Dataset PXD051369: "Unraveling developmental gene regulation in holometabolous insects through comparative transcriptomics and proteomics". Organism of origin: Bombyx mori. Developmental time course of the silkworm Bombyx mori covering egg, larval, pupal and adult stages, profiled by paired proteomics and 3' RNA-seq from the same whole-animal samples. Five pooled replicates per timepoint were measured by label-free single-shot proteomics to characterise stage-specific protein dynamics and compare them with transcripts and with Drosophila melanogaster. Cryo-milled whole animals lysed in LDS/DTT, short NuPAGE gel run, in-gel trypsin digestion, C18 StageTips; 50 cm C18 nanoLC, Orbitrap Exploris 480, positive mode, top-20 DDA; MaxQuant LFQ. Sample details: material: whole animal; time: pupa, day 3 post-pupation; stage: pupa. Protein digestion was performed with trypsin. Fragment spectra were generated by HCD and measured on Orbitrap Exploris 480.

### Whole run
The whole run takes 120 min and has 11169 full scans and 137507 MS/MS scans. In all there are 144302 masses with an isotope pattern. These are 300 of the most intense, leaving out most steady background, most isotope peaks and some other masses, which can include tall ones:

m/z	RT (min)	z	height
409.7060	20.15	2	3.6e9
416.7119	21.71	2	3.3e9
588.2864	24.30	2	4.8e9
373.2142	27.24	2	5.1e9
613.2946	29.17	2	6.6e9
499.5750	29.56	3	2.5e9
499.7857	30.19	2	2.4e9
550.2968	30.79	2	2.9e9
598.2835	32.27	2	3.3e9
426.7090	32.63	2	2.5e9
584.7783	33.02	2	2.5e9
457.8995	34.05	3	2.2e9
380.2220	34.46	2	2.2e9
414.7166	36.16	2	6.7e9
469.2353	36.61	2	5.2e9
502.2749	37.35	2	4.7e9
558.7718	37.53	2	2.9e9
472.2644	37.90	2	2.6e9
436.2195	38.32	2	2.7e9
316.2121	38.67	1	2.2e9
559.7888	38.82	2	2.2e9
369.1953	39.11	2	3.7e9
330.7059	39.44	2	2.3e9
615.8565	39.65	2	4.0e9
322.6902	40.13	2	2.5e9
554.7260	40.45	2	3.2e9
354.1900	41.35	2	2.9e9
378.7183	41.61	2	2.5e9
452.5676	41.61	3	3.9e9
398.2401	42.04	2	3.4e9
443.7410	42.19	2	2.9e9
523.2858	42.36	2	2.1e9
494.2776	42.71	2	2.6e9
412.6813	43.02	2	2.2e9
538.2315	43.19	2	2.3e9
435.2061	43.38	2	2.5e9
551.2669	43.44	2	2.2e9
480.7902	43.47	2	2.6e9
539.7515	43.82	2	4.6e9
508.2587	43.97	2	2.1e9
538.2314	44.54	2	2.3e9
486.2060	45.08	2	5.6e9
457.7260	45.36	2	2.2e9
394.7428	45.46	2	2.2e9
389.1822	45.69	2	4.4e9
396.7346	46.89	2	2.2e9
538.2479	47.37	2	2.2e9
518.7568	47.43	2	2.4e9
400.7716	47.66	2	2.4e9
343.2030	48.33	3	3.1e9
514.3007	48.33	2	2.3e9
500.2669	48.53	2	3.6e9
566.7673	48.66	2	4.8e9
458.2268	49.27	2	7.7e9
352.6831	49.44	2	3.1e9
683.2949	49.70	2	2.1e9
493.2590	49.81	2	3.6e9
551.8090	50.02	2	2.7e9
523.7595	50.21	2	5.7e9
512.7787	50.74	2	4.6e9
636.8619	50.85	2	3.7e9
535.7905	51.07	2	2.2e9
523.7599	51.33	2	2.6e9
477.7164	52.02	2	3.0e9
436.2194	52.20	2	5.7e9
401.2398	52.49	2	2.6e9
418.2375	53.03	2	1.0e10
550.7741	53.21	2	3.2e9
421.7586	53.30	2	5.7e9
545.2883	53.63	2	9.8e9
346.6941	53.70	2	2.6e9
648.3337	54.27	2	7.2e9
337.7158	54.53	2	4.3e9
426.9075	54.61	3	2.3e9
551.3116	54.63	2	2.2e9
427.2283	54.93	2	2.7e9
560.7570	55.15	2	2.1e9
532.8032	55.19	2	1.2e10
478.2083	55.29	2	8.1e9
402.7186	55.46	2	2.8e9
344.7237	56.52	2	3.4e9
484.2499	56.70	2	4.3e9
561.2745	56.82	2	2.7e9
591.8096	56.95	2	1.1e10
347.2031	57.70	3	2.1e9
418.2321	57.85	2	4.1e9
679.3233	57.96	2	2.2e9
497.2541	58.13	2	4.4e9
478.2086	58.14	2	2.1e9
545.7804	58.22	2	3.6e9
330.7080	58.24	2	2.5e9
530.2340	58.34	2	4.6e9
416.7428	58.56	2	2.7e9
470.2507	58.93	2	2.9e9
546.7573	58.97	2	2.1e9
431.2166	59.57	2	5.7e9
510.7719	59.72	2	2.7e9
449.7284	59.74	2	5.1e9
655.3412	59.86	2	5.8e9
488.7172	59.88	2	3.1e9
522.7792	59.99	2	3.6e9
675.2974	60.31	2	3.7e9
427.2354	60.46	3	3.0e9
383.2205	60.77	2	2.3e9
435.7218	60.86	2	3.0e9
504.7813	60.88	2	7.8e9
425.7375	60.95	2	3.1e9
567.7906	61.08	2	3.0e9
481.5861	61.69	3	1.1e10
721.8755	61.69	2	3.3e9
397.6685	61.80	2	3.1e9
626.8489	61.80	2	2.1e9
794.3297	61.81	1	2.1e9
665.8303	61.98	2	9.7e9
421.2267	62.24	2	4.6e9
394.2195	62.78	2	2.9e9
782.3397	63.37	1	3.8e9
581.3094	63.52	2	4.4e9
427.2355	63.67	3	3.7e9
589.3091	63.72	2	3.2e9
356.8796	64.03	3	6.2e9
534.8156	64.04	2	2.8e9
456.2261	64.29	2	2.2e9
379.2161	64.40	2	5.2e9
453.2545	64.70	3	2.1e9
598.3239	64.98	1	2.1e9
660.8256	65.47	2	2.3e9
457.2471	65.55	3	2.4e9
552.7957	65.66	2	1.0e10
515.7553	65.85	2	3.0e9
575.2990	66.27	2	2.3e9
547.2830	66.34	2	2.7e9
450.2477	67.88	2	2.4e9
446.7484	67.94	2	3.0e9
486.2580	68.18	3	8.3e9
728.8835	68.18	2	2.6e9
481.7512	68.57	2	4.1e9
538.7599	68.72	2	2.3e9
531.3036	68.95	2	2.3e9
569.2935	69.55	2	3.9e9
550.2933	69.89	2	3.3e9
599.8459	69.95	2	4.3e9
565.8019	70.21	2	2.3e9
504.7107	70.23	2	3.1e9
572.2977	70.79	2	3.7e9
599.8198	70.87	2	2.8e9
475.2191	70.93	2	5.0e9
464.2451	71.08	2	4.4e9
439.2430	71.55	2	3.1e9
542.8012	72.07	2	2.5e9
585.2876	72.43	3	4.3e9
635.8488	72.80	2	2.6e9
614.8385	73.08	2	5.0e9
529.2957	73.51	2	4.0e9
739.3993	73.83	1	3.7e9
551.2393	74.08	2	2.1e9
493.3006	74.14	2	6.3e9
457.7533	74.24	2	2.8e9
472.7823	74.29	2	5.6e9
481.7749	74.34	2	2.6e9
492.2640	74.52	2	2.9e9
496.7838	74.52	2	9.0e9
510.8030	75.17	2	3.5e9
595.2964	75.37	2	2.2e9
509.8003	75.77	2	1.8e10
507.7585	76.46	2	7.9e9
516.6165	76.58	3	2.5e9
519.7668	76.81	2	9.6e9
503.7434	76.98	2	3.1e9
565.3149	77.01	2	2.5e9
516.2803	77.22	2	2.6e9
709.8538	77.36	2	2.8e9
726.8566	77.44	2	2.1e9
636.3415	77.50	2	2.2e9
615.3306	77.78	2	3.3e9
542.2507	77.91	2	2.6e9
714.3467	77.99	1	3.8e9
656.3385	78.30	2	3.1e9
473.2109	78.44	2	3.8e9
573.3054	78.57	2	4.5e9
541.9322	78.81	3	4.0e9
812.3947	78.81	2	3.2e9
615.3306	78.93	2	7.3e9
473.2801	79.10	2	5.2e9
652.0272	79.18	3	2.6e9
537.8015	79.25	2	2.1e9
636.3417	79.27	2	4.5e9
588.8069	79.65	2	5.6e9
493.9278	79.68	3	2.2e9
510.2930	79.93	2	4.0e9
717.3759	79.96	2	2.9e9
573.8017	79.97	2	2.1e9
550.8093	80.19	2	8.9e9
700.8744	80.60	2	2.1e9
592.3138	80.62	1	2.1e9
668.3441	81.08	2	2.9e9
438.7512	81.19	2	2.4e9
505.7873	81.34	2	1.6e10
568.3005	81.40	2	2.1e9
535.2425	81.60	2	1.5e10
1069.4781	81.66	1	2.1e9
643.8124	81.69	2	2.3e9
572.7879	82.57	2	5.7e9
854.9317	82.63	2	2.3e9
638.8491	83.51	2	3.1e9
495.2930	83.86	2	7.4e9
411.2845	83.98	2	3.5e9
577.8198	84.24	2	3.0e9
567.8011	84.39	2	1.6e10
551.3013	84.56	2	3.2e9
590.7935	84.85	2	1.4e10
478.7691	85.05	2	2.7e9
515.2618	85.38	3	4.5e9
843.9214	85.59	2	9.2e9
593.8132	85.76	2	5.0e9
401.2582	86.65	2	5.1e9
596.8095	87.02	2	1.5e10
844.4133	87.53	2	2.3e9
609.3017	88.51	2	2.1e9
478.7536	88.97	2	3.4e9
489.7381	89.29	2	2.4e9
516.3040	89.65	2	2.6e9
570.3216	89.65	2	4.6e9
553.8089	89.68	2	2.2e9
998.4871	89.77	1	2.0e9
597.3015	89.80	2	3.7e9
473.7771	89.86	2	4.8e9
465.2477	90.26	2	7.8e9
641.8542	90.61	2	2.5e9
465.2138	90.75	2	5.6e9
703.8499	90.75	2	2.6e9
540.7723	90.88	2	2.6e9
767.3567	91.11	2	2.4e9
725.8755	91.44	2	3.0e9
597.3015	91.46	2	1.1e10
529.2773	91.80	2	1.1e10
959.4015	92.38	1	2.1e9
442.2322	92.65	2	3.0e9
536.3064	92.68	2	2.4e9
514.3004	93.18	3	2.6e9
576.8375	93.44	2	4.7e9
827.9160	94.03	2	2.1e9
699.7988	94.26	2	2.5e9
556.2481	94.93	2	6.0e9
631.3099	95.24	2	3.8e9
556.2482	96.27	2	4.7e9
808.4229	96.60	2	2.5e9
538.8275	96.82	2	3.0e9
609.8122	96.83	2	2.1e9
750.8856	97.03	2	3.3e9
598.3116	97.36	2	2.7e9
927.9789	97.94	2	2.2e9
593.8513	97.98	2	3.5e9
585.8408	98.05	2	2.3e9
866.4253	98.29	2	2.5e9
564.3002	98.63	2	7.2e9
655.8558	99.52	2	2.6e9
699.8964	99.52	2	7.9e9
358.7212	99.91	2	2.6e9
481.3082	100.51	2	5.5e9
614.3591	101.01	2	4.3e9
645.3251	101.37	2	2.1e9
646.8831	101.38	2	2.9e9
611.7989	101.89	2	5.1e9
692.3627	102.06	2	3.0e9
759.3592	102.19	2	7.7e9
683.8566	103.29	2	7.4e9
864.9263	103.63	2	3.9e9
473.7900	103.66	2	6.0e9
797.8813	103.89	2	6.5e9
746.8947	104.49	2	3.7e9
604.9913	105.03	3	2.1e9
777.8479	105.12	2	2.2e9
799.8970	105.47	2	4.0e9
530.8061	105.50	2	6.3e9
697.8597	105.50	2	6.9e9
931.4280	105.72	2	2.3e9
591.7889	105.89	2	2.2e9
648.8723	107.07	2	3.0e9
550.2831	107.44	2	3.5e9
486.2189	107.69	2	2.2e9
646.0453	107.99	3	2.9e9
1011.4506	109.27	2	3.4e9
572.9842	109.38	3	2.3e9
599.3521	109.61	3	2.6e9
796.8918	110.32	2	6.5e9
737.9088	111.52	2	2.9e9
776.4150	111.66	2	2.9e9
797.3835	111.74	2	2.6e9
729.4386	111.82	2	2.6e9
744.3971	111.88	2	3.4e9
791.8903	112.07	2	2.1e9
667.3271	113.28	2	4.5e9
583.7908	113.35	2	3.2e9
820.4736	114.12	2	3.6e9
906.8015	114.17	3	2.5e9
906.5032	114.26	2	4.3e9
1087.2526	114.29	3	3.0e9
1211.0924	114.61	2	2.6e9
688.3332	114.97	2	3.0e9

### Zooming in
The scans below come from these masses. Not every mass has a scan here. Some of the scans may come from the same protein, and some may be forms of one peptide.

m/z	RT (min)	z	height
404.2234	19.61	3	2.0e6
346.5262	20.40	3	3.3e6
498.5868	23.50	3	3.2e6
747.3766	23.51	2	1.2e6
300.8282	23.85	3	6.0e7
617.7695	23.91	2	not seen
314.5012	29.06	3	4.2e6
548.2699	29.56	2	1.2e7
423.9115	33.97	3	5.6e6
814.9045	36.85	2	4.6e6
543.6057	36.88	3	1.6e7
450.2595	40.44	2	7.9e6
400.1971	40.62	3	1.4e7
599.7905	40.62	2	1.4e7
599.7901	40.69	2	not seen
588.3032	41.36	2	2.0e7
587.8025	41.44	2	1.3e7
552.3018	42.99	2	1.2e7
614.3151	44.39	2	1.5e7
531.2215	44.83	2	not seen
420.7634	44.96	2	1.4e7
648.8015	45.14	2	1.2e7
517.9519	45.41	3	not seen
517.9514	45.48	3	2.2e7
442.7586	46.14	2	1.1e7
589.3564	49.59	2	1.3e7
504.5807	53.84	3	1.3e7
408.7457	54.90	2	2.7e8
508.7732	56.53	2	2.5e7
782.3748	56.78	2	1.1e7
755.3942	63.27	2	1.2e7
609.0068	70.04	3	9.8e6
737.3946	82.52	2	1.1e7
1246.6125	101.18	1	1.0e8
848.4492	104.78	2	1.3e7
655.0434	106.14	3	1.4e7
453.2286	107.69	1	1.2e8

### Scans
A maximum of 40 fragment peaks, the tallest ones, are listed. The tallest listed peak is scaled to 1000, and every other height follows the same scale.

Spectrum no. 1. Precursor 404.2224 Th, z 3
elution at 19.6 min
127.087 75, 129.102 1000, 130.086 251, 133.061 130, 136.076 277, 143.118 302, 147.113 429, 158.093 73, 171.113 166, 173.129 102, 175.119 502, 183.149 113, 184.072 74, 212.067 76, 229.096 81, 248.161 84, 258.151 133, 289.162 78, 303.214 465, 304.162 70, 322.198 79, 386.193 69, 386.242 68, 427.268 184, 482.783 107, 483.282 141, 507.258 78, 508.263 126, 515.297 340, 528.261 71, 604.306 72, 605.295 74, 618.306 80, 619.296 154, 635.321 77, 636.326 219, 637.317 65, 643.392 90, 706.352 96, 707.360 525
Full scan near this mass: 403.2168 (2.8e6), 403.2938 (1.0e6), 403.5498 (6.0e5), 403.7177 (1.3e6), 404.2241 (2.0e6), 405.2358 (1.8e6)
Suggested sequence: NNEPLKPDKR (0.99)
Fragment matches: 158.093 (y1-NH3), 175.119 (y1), 212.067 (b2-NH3), 229.096 (b2), 258.151 (y4 2+), 303.214 (y2), 322.198 (y5 2+), 427.268 (y7 2+), 482.783 (y8-H2O 2+), 483.282 (y8-NH3 2+), 515.297 (y4), 643.392 (y5)

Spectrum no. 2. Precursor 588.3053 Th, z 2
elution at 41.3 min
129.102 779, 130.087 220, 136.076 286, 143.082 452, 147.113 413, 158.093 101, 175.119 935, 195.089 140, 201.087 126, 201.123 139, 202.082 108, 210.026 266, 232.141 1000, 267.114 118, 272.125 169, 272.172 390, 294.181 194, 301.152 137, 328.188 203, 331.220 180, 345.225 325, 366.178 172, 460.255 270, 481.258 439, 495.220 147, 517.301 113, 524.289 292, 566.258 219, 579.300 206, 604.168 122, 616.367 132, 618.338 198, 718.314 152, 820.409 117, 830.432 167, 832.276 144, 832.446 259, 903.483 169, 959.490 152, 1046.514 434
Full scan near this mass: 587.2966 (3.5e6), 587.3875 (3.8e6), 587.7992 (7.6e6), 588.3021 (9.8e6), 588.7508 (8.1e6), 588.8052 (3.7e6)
Suggested sequence: AAEASEVEQIK as its M+1 isotope (0.99)
Fragment matches: 129.102 (y1-H2O), 130.087 (y1-NH3), 143.082 (b2), 147.113 (y1), 272.125 (b3), 517.301 (y4), 616.367 (y5), 832.446 (y7), 903.483 (y8)

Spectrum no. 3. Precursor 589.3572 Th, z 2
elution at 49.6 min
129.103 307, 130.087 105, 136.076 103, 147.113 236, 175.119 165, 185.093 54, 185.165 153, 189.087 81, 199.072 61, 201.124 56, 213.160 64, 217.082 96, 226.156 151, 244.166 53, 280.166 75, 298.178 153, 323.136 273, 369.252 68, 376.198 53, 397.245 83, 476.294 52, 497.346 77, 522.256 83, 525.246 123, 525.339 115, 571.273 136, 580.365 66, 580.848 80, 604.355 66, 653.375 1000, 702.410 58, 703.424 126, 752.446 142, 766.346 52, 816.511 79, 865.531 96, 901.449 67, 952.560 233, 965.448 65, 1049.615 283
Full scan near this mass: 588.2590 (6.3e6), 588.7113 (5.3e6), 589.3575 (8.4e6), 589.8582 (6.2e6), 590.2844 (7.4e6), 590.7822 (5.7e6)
Suggested sequence: KPSLVPGAPVGR (0.99)
Fragment matches: 175.119 (y1), 185.093 (PS internal), 185.165 (LV-CO internal), 201.124 (SL internal), 213.160 (LV internal), 226.156 (b2), 280.166 (PSL-H2O internal), 298.178 (PSL internal), 397.245 (PSLV internal), 497.346 (a5), 525.339 (b5), 580.848 (parent-NH3 2+), 653.375 (y7), 752.446 (y8), 865.531 (y9), 952.560 (y10), 1049.615 (y11)

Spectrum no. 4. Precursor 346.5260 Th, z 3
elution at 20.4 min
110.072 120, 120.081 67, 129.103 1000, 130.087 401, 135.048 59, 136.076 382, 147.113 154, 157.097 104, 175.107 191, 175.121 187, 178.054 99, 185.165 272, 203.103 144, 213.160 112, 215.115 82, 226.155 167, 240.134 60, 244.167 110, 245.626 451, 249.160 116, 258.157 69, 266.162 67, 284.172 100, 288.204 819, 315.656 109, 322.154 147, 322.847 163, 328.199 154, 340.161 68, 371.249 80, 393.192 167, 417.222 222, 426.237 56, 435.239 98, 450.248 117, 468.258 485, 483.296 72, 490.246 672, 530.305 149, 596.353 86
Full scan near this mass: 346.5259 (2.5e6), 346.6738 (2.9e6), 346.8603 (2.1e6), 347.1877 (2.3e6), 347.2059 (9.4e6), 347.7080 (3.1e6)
Suggested sequence: APEEKPAAPK (0.90)
Fragment matches: 129.103 (y1-H2O), 130.087 (y1-NH3), 147.113 (y1), 226.155 (y2-H2O), 244.167 (y2), 322.847 (y9 3+), 426.237 (y8-H2O 2+), 435.239 (y8 2+), 483.296 (y5)

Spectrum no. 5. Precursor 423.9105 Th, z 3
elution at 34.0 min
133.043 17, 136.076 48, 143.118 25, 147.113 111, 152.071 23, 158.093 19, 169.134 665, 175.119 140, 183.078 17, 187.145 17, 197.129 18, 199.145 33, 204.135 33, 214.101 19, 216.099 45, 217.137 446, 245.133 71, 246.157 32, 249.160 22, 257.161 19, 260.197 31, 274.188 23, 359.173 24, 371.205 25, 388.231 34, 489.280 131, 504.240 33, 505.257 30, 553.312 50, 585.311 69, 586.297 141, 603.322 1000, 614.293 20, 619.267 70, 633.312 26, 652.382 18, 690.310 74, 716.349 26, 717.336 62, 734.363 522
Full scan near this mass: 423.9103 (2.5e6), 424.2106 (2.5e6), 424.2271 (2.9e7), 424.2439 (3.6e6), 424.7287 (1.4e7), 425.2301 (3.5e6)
Suggested sequence: LRPGEVIDDKK (0.45)
Fragment matches: 147.113 (y1), 175.119 (b3-H2O 2+), 505.257 (y4), 553.312 (b5), 652.382 (b6)

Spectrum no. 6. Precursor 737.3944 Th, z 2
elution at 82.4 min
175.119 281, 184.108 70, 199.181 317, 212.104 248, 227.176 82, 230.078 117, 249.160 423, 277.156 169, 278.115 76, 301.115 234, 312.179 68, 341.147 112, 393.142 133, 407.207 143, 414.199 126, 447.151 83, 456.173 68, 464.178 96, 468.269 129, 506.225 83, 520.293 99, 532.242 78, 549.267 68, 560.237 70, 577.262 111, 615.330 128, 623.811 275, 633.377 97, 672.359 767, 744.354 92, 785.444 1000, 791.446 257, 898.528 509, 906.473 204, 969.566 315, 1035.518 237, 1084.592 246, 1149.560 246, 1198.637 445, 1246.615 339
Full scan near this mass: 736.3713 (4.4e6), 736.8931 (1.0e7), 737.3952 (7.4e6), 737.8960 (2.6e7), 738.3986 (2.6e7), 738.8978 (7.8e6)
Suggested sequence: IIPNEDGTLITMR as its M+1 isotope (0.99)
Fragment matches: 175.119 (y1), 199.181 (a2), 227.176 (b2), 341.147 (PNE internal), 407.207 (y3), 456.173 (PNED internal), 520.293 (y4), 623.811 (y11 2+), 633.377 (y5), 791.446 (y7), 906.473 (y8), 1035.518 (y9), 1149.560 (y10), 1246.615 (y11)

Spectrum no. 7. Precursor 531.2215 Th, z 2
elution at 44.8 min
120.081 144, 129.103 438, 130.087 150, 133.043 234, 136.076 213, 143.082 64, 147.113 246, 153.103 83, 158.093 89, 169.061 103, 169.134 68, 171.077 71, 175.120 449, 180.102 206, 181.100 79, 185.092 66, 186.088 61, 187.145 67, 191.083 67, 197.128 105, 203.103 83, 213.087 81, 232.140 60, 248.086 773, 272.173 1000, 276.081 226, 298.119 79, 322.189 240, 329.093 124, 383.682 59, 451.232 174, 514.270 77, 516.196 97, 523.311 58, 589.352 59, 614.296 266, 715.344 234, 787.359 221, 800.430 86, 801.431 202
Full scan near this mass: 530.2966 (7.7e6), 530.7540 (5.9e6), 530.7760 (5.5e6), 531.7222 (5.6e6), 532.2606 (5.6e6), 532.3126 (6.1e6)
Suggested sequence: EGC(+57.02)TYEFR (0.99)
Fragment matches: 120.081 (immonium F), 133.043 (immonium C(cam)), 136.076 (immonium Y), 158.093 (y1-NH3), 169.061 (b2-H2O), 175.120 (y1), 322.189 (y2), 329.093 (b3-H2O), 451.232 (y3), 614.296 (y4), 715.344 (y5)

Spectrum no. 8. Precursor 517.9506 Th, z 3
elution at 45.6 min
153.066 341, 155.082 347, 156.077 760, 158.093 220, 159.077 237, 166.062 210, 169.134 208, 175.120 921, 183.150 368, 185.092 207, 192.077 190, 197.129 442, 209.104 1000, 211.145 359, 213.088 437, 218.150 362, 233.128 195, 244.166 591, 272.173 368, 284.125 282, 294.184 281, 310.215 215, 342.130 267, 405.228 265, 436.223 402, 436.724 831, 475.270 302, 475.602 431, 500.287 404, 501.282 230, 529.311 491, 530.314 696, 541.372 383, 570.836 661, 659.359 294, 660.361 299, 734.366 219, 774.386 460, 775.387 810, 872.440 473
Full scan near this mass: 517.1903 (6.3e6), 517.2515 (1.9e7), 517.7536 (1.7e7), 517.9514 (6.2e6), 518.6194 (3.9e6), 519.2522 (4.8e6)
Suggested sequence: AGPGEPSDATKPIIAK (0.60)
Fragment matches: 218.150 (y2), 541.372 (y5), 570.836 (y11 2+)

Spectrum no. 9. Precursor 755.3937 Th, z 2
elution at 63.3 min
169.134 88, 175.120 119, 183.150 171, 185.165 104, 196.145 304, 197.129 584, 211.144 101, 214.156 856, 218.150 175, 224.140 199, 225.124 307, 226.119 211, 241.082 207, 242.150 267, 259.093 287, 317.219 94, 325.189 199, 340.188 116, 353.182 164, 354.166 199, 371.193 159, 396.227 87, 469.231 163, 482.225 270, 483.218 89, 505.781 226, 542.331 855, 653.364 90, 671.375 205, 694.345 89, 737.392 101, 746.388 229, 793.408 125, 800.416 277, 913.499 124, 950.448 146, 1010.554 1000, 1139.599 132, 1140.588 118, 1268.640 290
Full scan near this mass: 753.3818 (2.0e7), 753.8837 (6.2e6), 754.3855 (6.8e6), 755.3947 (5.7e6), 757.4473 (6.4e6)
Suggested sequence: QIEEPLEEPQVAK (0.99)
Fragment matches: 183.150 (PL-CO internal), 211.144 (PL internal), 214.156 (a2), 218.150 (y2), 224.140 (b2-H2O), 225.124 (b2-NH3), 226.119 (PQ internal), 241.082 (EE-H2O internal), 242.150 (b2), 259.093 (EE internal), 317.219 (y3), 325.189 (PQV internal), 340.188 (EPL internal), 353.182 (b3-H2O), 354.166 (b3-NH3), 371.193 (b3), 396.227 (PQVA internal), 469.231 (IEEP internal), 482.225 (b4-H2O), 505.781 (y9 2+), 542.331 (y5), 653.364 (y6-H2O), 671.375 (y6), 694.345 (PLEEPQ internal), 746.388 (parent-H2O 2+), 800.416 (y7), 913.499 (y8), 950.448 (b8-H2O), 1010.554 (y9), 1139.599 (y10), 1268.640 (y11)

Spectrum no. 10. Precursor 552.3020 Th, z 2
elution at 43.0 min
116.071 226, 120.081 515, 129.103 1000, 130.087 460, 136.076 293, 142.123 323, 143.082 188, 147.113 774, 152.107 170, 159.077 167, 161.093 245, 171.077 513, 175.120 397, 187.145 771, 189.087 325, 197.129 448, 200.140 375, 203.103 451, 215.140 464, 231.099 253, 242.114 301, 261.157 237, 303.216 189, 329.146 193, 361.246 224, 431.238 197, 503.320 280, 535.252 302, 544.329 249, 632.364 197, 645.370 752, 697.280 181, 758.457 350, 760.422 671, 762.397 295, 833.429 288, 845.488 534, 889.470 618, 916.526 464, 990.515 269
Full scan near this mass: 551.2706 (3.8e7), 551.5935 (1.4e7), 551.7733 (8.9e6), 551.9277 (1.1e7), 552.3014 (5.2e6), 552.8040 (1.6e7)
Suggested sequence: LTEGAEAATLK (0.99)
Fragment matches: 129.103 (y1-H2O), 130.087 (y1-NH3), 147.113 (y1), 187.145 (a2), 197.129 (b2-H2O), 215.140 (b2), 329.146 (GAEA internal), 361.246 (y3), 503.320 (y5), 632.364 (y6), 760.422 (y8), 889.470 (y9), 990.515 (y10)

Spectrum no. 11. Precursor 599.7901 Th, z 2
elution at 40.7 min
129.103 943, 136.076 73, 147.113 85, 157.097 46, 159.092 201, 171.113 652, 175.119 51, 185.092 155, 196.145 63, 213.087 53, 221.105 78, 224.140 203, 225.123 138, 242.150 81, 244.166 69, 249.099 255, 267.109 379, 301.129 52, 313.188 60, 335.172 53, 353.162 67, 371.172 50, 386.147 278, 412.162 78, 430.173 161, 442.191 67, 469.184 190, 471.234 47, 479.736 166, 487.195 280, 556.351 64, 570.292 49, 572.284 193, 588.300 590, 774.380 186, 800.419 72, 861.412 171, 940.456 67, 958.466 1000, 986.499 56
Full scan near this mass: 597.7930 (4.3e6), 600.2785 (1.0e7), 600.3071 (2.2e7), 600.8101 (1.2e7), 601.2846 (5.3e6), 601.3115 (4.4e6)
Suggested sequence: DPWDEPSKPK (0.90)
Fragment matches: 129.103 (y1-H2O), 147.113 (y1), 159.092 (immonium W), 185.092 (a2), 213.087 (b2), 244.166 (y2), 371.172 (a3), 556.351 (y5), 800.419 (y7), 986.499 (y8)

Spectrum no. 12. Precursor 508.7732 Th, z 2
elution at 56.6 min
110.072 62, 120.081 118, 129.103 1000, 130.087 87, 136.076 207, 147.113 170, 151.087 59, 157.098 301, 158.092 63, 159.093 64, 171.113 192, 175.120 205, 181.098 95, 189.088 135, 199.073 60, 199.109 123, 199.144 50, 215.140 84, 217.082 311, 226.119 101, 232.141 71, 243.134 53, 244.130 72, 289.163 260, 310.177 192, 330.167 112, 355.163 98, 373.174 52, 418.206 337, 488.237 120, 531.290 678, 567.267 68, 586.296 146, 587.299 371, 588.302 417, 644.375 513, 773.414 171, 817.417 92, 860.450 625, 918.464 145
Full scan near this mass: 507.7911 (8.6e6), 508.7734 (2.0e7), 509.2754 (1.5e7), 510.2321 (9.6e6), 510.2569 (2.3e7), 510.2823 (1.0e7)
Suggested sequence: GVSEIIEGGR (0.99)
Fragment matches: 129.103 (a2), 157.098 (b2), 158.092 (y1-NH3), 175.120 (y1), 189.088 (SE-CO internal), 199.073 (SE-H2O internal), 215.140 (EI-CO internal), 217.082 (SE internal), 226.119 (b3-H2O), 232.141 (y2), 243.134 (EI internal), 244.130 (b3), 289.163 (y3), 330.167 (SEI internal), 355.163 (b4-H2O), 373.174 (b4), 418.206 (y4), 531.290 (y5), 644.375 (y6), 773.414 (y7), 860.450 (y8)

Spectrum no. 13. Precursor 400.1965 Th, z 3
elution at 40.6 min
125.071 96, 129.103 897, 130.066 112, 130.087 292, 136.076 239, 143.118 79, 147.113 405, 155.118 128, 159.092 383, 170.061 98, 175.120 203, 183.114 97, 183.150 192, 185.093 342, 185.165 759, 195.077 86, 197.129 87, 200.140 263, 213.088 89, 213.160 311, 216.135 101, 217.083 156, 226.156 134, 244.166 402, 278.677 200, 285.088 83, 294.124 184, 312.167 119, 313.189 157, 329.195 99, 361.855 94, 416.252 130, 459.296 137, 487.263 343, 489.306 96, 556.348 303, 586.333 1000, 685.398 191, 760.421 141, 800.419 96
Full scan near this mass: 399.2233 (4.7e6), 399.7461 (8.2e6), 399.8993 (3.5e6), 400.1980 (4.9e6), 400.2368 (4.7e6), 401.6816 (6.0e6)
The same neutral mass as scan 11, at another charge and at about the same time. The peaks in common include that scan's b2, y1, y2, y5 and y7.
Suggested sequence: DPWDEPSKPK (0.99)
Fragment matches: 129.103 (y1-H2O), 130.087 (y1-NH3), 147.113 (y1), 159.092 (immonium W), 185.093 (a2), 195.077 (b2-H2O), 213.088 (b2), 226.156 (y2-H2O), 244.166 (y2), 278.677 (y5 2+), 313.189 (PSK internal), 361.855 (y9 3+), 459.296 (y4), 556.348 (y5), 800.419 (y7)

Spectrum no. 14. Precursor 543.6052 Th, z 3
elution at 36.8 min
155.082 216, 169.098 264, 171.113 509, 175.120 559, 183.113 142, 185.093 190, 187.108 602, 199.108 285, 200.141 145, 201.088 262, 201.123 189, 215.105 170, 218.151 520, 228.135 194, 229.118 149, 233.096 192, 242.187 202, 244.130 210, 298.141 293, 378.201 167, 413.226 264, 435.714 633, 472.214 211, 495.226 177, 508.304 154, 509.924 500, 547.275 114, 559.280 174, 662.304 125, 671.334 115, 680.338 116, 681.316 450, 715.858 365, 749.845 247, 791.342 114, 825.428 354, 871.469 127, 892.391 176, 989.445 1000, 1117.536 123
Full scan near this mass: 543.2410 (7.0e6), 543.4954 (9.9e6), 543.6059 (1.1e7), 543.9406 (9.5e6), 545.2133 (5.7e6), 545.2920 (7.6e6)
Suggested sequence: TPAEIKPTEDEAEAK (0.99)
Fragment matches: 171.113 (a2), 199.108 (b2), 200.141 (y2-H2O), 201.123 (y2-NH3), 218.151 (y2), 298.141 (PAE internal), 495.226 (y9 2+), 509.924 (y14 3+), 547.275 (y5), 559.280 (y10 2+), 662.304 (y6), 671.334 (y12-H2O 2+), 680.338 (y12 2+), 715.858 (y13 2+), 791.342 (y7), 892.391 (y8), 989.445 (y9), 1117.536 (y10)

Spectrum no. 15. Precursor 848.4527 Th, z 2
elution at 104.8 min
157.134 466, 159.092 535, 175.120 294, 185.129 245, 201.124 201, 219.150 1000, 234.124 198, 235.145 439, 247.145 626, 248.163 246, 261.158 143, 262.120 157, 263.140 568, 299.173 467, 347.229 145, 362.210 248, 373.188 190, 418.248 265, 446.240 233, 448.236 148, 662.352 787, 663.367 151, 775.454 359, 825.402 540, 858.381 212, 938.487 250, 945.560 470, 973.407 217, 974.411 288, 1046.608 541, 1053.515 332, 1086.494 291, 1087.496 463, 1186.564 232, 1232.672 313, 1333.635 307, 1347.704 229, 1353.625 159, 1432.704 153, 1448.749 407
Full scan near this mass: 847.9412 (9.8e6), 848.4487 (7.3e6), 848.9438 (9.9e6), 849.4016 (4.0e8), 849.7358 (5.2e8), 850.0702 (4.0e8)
Suggested sequence: FVTDGETGLITLC(+57.02)IR as its M+1 isotope (0.90)
Fragment matches: 175.120 (y1), 219.150 (a2), 247.145 (b2), 448.236 (y3), 775.454 (y6), 945.560 (y8), 1046.608 (y9), 1232.672 (y11), 1347.704 (y12), 1448.749 (y13)

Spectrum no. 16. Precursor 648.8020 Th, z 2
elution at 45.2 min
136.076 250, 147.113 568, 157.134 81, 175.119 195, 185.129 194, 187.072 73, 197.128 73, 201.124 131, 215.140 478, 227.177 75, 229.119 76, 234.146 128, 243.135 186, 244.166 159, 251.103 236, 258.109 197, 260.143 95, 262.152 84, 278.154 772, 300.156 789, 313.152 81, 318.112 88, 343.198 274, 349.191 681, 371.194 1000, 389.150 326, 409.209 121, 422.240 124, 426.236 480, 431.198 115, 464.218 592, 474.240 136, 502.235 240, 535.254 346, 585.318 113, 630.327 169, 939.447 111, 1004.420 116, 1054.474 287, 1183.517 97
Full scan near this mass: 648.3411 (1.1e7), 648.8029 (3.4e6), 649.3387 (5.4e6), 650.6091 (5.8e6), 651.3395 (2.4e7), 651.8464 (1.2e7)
Suggested sequence: LEDGDEYQISK (0.99)
Fragment matches: 136.076 (immonium Y), 147.113 (y1), 215.140 (a2), 234.146 (y2), 243.135 (b2), 939.447 (y8), 1054.474 (y9), 1183.517 (y10)

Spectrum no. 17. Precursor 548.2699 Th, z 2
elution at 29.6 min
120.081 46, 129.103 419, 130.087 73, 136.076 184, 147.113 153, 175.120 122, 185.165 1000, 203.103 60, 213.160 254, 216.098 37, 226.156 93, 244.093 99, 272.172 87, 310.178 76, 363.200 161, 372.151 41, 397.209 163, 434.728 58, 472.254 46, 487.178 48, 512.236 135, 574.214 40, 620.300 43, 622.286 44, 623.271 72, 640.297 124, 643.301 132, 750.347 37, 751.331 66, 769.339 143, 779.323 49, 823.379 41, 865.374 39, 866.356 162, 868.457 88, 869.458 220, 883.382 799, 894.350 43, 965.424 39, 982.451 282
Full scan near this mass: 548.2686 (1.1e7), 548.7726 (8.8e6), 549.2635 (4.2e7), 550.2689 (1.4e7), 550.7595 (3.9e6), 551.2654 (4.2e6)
Suggested sequence: IVNEQDSYK (0.99)
Fragment matches: 129.103 (y1-H2O), 130.087 (y1-NH3), 136.076 (immonium Y), 147.113 (y1), 185.165 (a2), 213.160 (b2), 216.098 (NE-CO internal), 244.093 (NE internal), 310.178 (y2), 372.151 (NEQ internal), 397.209 (y3), 487.178 (NEQD internal), 512.236 (y4), 622.286 (y5-H2O), 623.271 (y5-NH3), 640.297 (y5), 751.331 (y6-H2O), 769.339 (y6), 865.374 (y7-H2O), 866.356 (y7-NH3), 883.382 (y7), 965.424 (y8-NH3), 982.451 (y8)

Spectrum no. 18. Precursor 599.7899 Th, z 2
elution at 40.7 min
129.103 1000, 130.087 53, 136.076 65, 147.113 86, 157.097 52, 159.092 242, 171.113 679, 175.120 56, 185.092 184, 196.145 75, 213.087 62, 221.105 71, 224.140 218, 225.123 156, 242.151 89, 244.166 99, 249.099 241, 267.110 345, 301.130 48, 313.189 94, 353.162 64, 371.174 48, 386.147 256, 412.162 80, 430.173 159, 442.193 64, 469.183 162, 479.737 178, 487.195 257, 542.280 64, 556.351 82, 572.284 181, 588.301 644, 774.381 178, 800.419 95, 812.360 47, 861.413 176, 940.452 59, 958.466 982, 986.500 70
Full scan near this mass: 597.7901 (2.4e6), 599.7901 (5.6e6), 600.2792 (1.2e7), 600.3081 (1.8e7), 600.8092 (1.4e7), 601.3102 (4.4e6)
The same precursor as scan 11 and at about the same time. The peaks in common include that scan's b2, y1, y2, y5, y7 and y8.
Suggested sequence: DPWDEPSKPK (0.90)
Fragment matches: 129.103 (y1-H2O), 130.087 (y1-NH3), 147.113 (y1), 159.092 (immonium W), 185.092 (a2), 213.087 (b2), 244.166 (y2), 371.174 (a3), 542.280 (y9 2+), 556.351 (y5), 800.419 (y7), 986.500 (y8)

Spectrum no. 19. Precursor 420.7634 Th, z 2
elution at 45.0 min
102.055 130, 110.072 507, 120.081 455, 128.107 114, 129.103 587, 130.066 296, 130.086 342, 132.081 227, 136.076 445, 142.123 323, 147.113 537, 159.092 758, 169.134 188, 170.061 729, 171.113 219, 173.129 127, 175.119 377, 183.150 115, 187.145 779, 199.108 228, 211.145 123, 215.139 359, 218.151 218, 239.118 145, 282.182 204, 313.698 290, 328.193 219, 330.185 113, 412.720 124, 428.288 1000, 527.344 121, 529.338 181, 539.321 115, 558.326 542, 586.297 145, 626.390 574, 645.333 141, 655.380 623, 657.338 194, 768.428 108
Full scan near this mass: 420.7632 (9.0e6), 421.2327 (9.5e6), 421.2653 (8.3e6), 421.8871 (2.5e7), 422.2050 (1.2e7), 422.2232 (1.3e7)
Suggested sequence: ITPTPLAK (0.99)
Fragment matches: 129.103 (y1-H2O), 130.086 (y1-NH3), 147.113 (y1), 187.145 (a2), 215.139 (b2), 218.151 (y2), 282.182 (PLA internal), 313.698 (y6 2+), 428.288 (y4), 529.338 (y5), 626.390 (y6)

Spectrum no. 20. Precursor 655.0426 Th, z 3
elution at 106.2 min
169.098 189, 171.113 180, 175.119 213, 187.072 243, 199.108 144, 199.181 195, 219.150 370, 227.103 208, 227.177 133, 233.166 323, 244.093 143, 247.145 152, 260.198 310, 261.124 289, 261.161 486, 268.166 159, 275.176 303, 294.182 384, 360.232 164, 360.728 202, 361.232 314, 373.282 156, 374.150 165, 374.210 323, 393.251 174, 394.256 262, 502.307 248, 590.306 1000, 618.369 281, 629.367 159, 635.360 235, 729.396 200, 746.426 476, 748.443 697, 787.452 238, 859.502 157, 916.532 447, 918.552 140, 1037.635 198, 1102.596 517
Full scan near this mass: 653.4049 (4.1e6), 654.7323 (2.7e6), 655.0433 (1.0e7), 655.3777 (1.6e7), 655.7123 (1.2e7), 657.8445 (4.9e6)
Suggested sequence: FVKPYIIGEGLQNMIIK (0.99)
Fragment matches: 219.150 (a2), 244.093 (GEG internal), 247.145 (b2), 260.198 (y2), 373.282 (y3), 374.150 (QNM internal), 374.210 (PYI internal), 502.307 (KPYI internal), 618.369 (y5), 635.360 (b5), 729.396 (y6-NH3), 746.426 (y6), 748.443 (b6), 859.502 (y7), 916.532 (y8), 918.552 (b8), 1102.596 (y10)

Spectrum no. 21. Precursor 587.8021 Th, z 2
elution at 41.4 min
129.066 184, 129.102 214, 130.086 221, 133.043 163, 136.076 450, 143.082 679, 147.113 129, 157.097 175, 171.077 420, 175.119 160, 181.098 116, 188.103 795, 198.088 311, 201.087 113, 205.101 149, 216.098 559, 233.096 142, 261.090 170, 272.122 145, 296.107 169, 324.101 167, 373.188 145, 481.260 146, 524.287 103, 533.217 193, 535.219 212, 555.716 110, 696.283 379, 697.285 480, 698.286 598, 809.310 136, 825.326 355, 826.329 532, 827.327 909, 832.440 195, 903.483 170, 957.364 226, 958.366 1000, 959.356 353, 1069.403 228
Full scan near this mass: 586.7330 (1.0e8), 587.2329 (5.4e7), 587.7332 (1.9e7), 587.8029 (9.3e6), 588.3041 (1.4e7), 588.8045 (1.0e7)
Suggested sequence: AAEASEVEQIK (0.90)
Fragment matches: 129.102 (y1-H2O), 130.086 (y1-NH3), 143.082 (b2), 147.113 (y1), 272.122 (b3), 832.440 (y7), 903.483 (y8)

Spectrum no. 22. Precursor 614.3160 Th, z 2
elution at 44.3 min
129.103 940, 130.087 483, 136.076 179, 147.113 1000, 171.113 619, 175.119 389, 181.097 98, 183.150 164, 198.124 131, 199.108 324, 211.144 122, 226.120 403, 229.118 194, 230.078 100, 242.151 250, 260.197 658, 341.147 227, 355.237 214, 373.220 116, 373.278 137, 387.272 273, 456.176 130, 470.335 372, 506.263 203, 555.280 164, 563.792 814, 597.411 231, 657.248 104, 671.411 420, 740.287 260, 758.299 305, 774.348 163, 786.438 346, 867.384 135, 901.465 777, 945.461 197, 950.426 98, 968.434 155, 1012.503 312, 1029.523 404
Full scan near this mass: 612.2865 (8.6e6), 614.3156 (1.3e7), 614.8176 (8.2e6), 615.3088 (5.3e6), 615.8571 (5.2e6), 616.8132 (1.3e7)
Suggested sequence: TPQDDGGSPIIK (0.99)
Fragment matches: 129.103 (y1-H2O), 130.087 (y1-NH3), 147.113 (y1), 171.113 (a2), 181.097 (b2-H2O), 183.150 (PI-CO internal), 198.124 (PQ-CO internal), 199.108 (b2), 211.144 (PI internal), 226.120 (PQ internal), 230.078 (DGG internal), 260.197 (y2), 341.147 (PQD internal), 373.278 (y3), 456.176 (PQDD internal), 470.335 (y4), 506.263 (y10-H2O 2+), 555.280 (y11-NH3 2+), 563.792 (y11 2+), 671.411 (y7), 740.287 (b8-H2O), 758.299 (b8), 786.438 (y8), 901.465 (y9), 950.426 (b10-H2O), 968.434 (b10), 1012.503 (y10-NH3), 1029.523 (y10)

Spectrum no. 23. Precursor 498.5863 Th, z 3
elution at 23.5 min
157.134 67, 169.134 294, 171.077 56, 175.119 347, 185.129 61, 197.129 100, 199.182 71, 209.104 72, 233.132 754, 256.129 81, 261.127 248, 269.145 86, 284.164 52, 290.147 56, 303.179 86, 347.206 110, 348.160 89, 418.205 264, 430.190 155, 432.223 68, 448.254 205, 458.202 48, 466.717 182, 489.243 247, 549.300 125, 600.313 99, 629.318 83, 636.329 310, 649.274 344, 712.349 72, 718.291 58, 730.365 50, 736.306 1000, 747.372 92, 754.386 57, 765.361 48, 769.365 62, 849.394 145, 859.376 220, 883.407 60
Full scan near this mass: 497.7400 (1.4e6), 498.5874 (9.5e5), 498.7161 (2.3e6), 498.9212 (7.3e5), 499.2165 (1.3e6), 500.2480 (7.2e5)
Suggested sequence: KLEEETQSTTATR (0.99)
Fragment matches: 175.119 (y1), 347.206 (y3), 448.254 (y4), 549.300 (y5), 629.318 (b5), 636.329 (y6), 712.349 (b6-H2O), 730.365 (b6), 747.372 (y7-NH3)

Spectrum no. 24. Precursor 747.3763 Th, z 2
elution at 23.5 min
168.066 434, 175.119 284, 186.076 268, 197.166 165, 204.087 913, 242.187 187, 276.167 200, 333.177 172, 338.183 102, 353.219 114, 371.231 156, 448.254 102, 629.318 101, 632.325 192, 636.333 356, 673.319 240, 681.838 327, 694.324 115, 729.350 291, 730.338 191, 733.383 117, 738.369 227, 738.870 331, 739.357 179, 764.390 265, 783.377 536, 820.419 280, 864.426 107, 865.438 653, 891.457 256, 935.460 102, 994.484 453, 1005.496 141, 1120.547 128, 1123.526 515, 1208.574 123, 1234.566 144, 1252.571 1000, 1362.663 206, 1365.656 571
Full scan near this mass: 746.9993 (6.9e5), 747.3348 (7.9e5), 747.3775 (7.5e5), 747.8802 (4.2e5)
The same neutral mass as scan 23, at another charge and at about the same time. Recurring here: scan 23's b5, y1, y4 and y6.
Suggested sequence: KLEEETQSTTATR (0.99)
Fragment matches: 175.119 (y1), 242.187 (b2), 276.167 (y2), 353.219 (b3-H2O), 371.231 (b3), 448.254 (y4), 629.318 (b5), 636.333 (y6), 738.369 (parent-H2O 2+), 738.870 (parent-NH3 2+), 764.390 (y7), 865.438 (y8), 994.484 (y9), 1123.526 (y10), 1234.566 (y11-H2O), 1252.571 (y11), 1365.656 (y12)

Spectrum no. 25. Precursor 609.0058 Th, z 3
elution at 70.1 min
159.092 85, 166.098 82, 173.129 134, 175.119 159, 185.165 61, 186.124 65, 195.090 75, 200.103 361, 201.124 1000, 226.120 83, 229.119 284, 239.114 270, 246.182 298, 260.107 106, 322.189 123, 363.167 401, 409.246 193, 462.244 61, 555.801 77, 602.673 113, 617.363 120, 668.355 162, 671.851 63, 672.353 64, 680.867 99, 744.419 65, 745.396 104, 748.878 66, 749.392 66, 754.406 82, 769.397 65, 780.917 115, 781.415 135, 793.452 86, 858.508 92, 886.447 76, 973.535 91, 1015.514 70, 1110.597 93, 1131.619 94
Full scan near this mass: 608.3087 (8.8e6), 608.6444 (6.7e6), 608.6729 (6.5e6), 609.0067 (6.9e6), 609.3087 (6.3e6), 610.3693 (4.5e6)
Suggested sequence: HTVLIEPVREGEFAVK as its M+1 isotope (0.50)
Fragment matches: 239.114 (b2), 246.182 (y2), 602.673 (parent-H2O 3+), 672.353 (b12-NH3 2+), 680.867 (b12 2+), 745.396 (b13-H2O 2+), 754.406 (b13 2+), 780.917 (b14-H2O 2+), 781.415 (b14-H2O 2+ M+1), 793.452 (y14 2+), 1131.619 (y10)

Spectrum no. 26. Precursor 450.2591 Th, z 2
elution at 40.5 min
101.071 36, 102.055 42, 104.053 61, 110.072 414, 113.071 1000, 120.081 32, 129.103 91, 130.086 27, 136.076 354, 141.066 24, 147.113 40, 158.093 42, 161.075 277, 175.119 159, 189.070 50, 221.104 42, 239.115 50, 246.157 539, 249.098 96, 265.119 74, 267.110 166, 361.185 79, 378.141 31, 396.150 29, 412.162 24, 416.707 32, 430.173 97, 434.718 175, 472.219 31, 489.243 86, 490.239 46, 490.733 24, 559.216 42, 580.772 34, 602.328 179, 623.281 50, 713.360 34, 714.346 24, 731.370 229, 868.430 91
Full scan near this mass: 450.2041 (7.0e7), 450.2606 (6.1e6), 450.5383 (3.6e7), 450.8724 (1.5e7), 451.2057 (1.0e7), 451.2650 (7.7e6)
Suggested sequence: HQLIFNK (0.60)
Fragment matches: 101.071 (immonium Q), 110.072 (immonium H), 120.081 (immonium F), 129.103 (y1-H2O), 130.086 (y1-NH3), 147.113 (y1), 249.098 (b2-NH3)
Probable second peptide in the scan: GMYEHELQDAR [z=3] - 175.119 (y1), 189.070 (b2), 246.157 (y2), 361.185 (y3), 489.243 (y4), 602.328 (y5), 731.370 (y6), 868.430 (y7)

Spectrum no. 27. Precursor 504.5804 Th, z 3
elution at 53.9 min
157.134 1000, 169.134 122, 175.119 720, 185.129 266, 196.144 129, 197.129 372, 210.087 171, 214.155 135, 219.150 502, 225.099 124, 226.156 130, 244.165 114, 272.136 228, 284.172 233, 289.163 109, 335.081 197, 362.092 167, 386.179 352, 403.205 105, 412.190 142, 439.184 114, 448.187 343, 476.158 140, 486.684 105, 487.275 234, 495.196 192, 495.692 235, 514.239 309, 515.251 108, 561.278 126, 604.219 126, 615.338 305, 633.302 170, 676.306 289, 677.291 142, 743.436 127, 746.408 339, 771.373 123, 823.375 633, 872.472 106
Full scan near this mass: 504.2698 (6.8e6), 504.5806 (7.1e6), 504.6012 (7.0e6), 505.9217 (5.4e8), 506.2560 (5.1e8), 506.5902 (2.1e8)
Suggested sequence: FVDDYEKPELEK (0.90)
Fragment matches: 219.150 (a2), 615.338 (y5), 633.302 (y10 2+), 743.436 (y6), 872.472 (y7)

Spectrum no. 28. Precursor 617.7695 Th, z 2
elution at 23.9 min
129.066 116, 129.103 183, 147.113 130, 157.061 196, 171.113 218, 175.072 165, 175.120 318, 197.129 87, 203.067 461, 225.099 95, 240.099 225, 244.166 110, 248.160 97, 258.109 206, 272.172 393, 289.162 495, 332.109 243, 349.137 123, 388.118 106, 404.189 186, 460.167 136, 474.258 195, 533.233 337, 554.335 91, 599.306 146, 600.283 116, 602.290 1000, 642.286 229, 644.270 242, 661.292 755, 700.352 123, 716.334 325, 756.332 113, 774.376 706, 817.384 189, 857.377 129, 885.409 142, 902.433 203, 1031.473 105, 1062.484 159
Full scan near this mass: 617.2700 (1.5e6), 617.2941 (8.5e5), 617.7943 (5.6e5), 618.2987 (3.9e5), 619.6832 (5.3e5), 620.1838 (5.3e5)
Suggested sequence: SDEQLQEDNR as its M+1 isotope (0.90)
Fragment matches: 175.072 (a2), 175.120 (y1), 203.067 (b2), 240.099 (EQ-H2O internal), 258.109 (EQ internal), 289.162 (y2), 332.109 (b3), 404.189 (y3), 460.167 (b4), 533.233 (y4), 644.270 (y5-NH3), 661.292 (y5), 774.376 (y6), 885.409 (y7-NH3), 902.433 (y7), 1031.473 (y8)

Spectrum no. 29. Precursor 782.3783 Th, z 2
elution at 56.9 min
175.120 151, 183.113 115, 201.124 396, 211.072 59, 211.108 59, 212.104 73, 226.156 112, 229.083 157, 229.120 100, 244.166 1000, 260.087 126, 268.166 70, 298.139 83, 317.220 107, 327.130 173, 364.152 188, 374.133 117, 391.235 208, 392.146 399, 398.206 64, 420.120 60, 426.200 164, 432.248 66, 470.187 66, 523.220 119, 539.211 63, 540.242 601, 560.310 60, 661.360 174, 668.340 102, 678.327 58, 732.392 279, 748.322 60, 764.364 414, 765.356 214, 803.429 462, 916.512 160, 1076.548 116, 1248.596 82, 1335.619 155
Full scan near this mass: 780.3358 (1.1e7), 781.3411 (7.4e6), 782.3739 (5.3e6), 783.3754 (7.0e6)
Suggested sequence: EVSGDC(+57.02)LAATQDGLK (0.90)
Fragment matches: 201.124 (a2), 211.108 (b2-H2O), 229.120 (b2), 260.087 (SGD internal), 298.139 (b3-H2O), 317.220 (y3), 420.120 (SGDC(+57.02) internal), 432.248 (y4), 470.187 (b5-H2O), 560.310 (y5), 661.360 (y6), 732.392 (y7), 803.429 (y8), 916.512 (y9), 1076.548 (y10), 1248.596 (y12), 1335.619 (y13)

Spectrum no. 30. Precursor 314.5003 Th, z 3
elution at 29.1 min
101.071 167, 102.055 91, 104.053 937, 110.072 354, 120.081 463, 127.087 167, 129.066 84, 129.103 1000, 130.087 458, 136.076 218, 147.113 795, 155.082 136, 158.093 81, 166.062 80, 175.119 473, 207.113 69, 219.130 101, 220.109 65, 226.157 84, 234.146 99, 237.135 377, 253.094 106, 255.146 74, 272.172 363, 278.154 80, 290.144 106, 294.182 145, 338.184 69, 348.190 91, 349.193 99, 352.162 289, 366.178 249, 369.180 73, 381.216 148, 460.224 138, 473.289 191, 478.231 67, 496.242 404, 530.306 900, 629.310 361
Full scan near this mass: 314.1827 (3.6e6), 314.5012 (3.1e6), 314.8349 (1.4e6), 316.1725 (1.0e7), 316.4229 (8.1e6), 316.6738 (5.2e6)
Suggested sequence: SPKPEMPR (0.80); VHDIQAMK (0.15)
The fragments do not clearly separate these candidates.
Fragment matches for the leading candidate: 102.055 (immonium E), 104.053 (immonium M), 158.093 (y1-NH3), 175.119 (y1), 255.146 (y2-NH3), 272.172 (y2), 629.310 (y5)

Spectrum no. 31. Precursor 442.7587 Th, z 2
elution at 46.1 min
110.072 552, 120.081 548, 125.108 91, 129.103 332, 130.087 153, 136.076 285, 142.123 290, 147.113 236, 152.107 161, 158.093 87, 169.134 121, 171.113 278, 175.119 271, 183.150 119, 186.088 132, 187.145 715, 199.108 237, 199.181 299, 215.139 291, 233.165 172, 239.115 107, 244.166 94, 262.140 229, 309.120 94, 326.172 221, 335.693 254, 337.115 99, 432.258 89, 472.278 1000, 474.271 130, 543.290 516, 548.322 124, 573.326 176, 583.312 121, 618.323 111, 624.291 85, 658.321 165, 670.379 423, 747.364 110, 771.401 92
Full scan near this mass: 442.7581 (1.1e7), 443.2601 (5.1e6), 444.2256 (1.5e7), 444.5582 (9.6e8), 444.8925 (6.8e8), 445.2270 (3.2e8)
Suggested sequence: LTPTPLDK (0.85)
Fragment matches: 129.103 (y1-H2O), 130.087 (y1-NH3), 147.113 (y1), 187.145 (a2), 215.139 (b2), 262.140 (y2), 326.172 (PLD internal), 335.693 (y6 2+), 472.278 (y4), 573.326 (y5), 670.379 (y6)

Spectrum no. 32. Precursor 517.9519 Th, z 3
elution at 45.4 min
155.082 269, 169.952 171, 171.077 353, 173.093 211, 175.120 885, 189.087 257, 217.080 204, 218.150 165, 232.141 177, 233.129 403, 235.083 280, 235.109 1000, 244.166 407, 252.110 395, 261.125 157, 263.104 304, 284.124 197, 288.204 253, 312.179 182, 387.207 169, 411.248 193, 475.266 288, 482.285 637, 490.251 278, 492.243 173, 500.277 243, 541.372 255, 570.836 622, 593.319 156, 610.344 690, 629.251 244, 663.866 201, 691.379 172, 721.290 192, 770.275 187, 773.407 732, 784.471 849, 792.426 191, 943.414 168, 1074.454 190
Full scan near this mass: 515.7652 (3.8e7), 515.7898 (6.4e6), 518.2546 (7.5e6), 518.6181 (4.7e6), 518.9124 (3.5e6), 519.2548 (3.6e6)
Suggested sequence: AGPGEPSDATKPIIAK (0.90)
Fragment matches: 218.150 (y2), 475.266 (y14 3+), 541.372 (y5), 570.836 (y11 2+), 663.866 (y13 2+)
Probable second peptide in the scan: DFYQAVHR [z=2] - 175.120 (y1), 263.104 (b2), 312.179 (y2), 411.248 (y3), 482.285 (y4), 610.344 (y5), 773.407 (y6)

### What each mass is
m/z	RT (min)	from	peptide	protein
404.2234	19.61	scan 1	NNEPLKPDKR	Hemolin (A0A8R2M820)
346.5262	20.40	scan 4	APEEKPAAPK	Hemolin (A0A8R2M820)
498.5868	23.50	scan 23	KLEEETQSTTATR	Hemolin (A0A8R2M820)
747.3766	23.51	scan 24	KLEEETQSTTATR	Hemolin (A0A8R2M820)
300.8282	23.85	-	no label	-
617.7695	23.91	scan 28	SDEQLQEDNR as its M+1 isotope	Hemolin (A0A8R2M820)
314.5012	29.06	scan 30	SPKPEMPR (uncertain)	Hemolin (A0A8R2M820), if the peptide is right
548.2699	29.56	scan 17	IVNEQDSYK	Hemolin (A0A8R2M820)
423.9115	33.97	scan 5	LRPGEVIDDKK (only a guess)	Hemolin (A0A8R2M820), if the peptide is right
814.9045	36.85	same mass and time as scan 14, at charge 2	TPAEIKPTEDEAEAK	Hemolin (A0A8R2M820)
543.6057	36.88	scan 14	TPAEIKPTEDEAEAK	Hemolin (A0A8R2M820)
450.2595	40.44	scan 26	HQLIFNK (uncertain)	Hemolin (A0A8R2M820), if the peptide is right
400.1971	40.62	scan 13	DPWDEPSKPK	Hemolin (A0A8R2M820)
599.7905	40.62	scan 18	DPWDEPSKPK	Hemolin (A0A8R2M820)
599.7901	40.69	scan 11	DPWDEPSKPK	Hemolin (A0A8R2M820)
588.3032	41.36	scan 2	AAEASEVEQIK as its M+1 isotope	Hemolin (A0A8R2M820)
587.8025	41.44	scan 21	AAEASEVEQIK	Hemolin (A0A8R2M820)
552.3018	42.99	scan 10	LTEGAEAATLK	Hemolin (A0A8R2M820)
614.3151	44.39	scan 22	TPQDDGGSPIIK	Hemolin (A0A8R2M820)
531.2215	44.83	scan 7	EGC(+57.02)TYEFR	Hemolin (A0A8R2M820)
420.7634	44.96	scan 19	ITPTPLAK	Hemolin (A0A8R2M820)
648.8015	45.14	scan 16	LEDGDEYQISK	Hemolin (A0A8R2M820)
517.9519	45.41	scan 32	AGPGEPSDATKPIIAK	Hemolin (A0A8R2M820)
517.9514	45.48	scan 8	AGPGEPSDATKPIIAK (uncertain)	Hemolin (A0A8R2M820), if the peptide is right
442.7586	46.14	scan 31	LTPTPLDK	Hemolin (A0A8R2M820)
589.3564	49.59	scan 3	KPSLVPGAPVGR	Hemolin (A0A8R2M820)
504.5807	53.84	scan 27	FVDDYEKPELEK	Hemolin (A0A8R2M820)
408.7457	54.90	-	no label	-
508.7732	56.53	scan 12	GVSEIIEGGR	Hemolin (A0A8R2M820)
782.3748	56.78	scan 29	EVSGDC(+57.02)LAATQDGLK	Hemolin (A0A8R2M820)
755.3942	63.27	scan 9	QIEEPLEEPQVAK	Hemolin (A0A8R2M820)
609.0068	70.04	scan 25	HTVLIEPVREGEFAVK as its M+1 isotope (only a guess)	Hemolin (A0A8R2M820), if the peptide is right
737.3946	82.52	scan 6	IIPNEDGTLITMR as its M+1 isotope	Hemolin (A0A8R2M820)
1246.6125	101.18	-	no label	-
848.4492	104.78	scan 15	FVTDGETGLITLC(+57.02)IR as its M+1 isotope	Hemolin (A0A8R2M820)
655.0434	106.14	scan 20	FVKPYIIGEGLQNMIIK	Hemolin (A0A8R2M820)
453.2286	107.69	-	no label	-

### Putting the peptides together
- Scans 1, 2, 3, 4, 6, 7, 9, 10, 11, 12, 13, 14, 15, 16, 17, 18, 19, 20, 21, 22, 23, 24, 27, 28, 29, 31 and 32: 23 peptides of Hemolin (A0A8R2M820). These scans cover residues 45-54, 445-457, 1048-1055, 1141-1153, 1182-1189, 1203-1214, 1332-1344, 1417-1431, 1493-1503, 1674-1684, 2277-2286, 2302-2313, 2431-2440, 2443-2457, 2653-2661, 2737-2747, 2825-2834, 3087-3098, 3163-3172, 3219-3241, 3248-3263 and 3266-3282 of its 9878 residues. Scans 5, 8, 25, 26 and 30 may belong here too.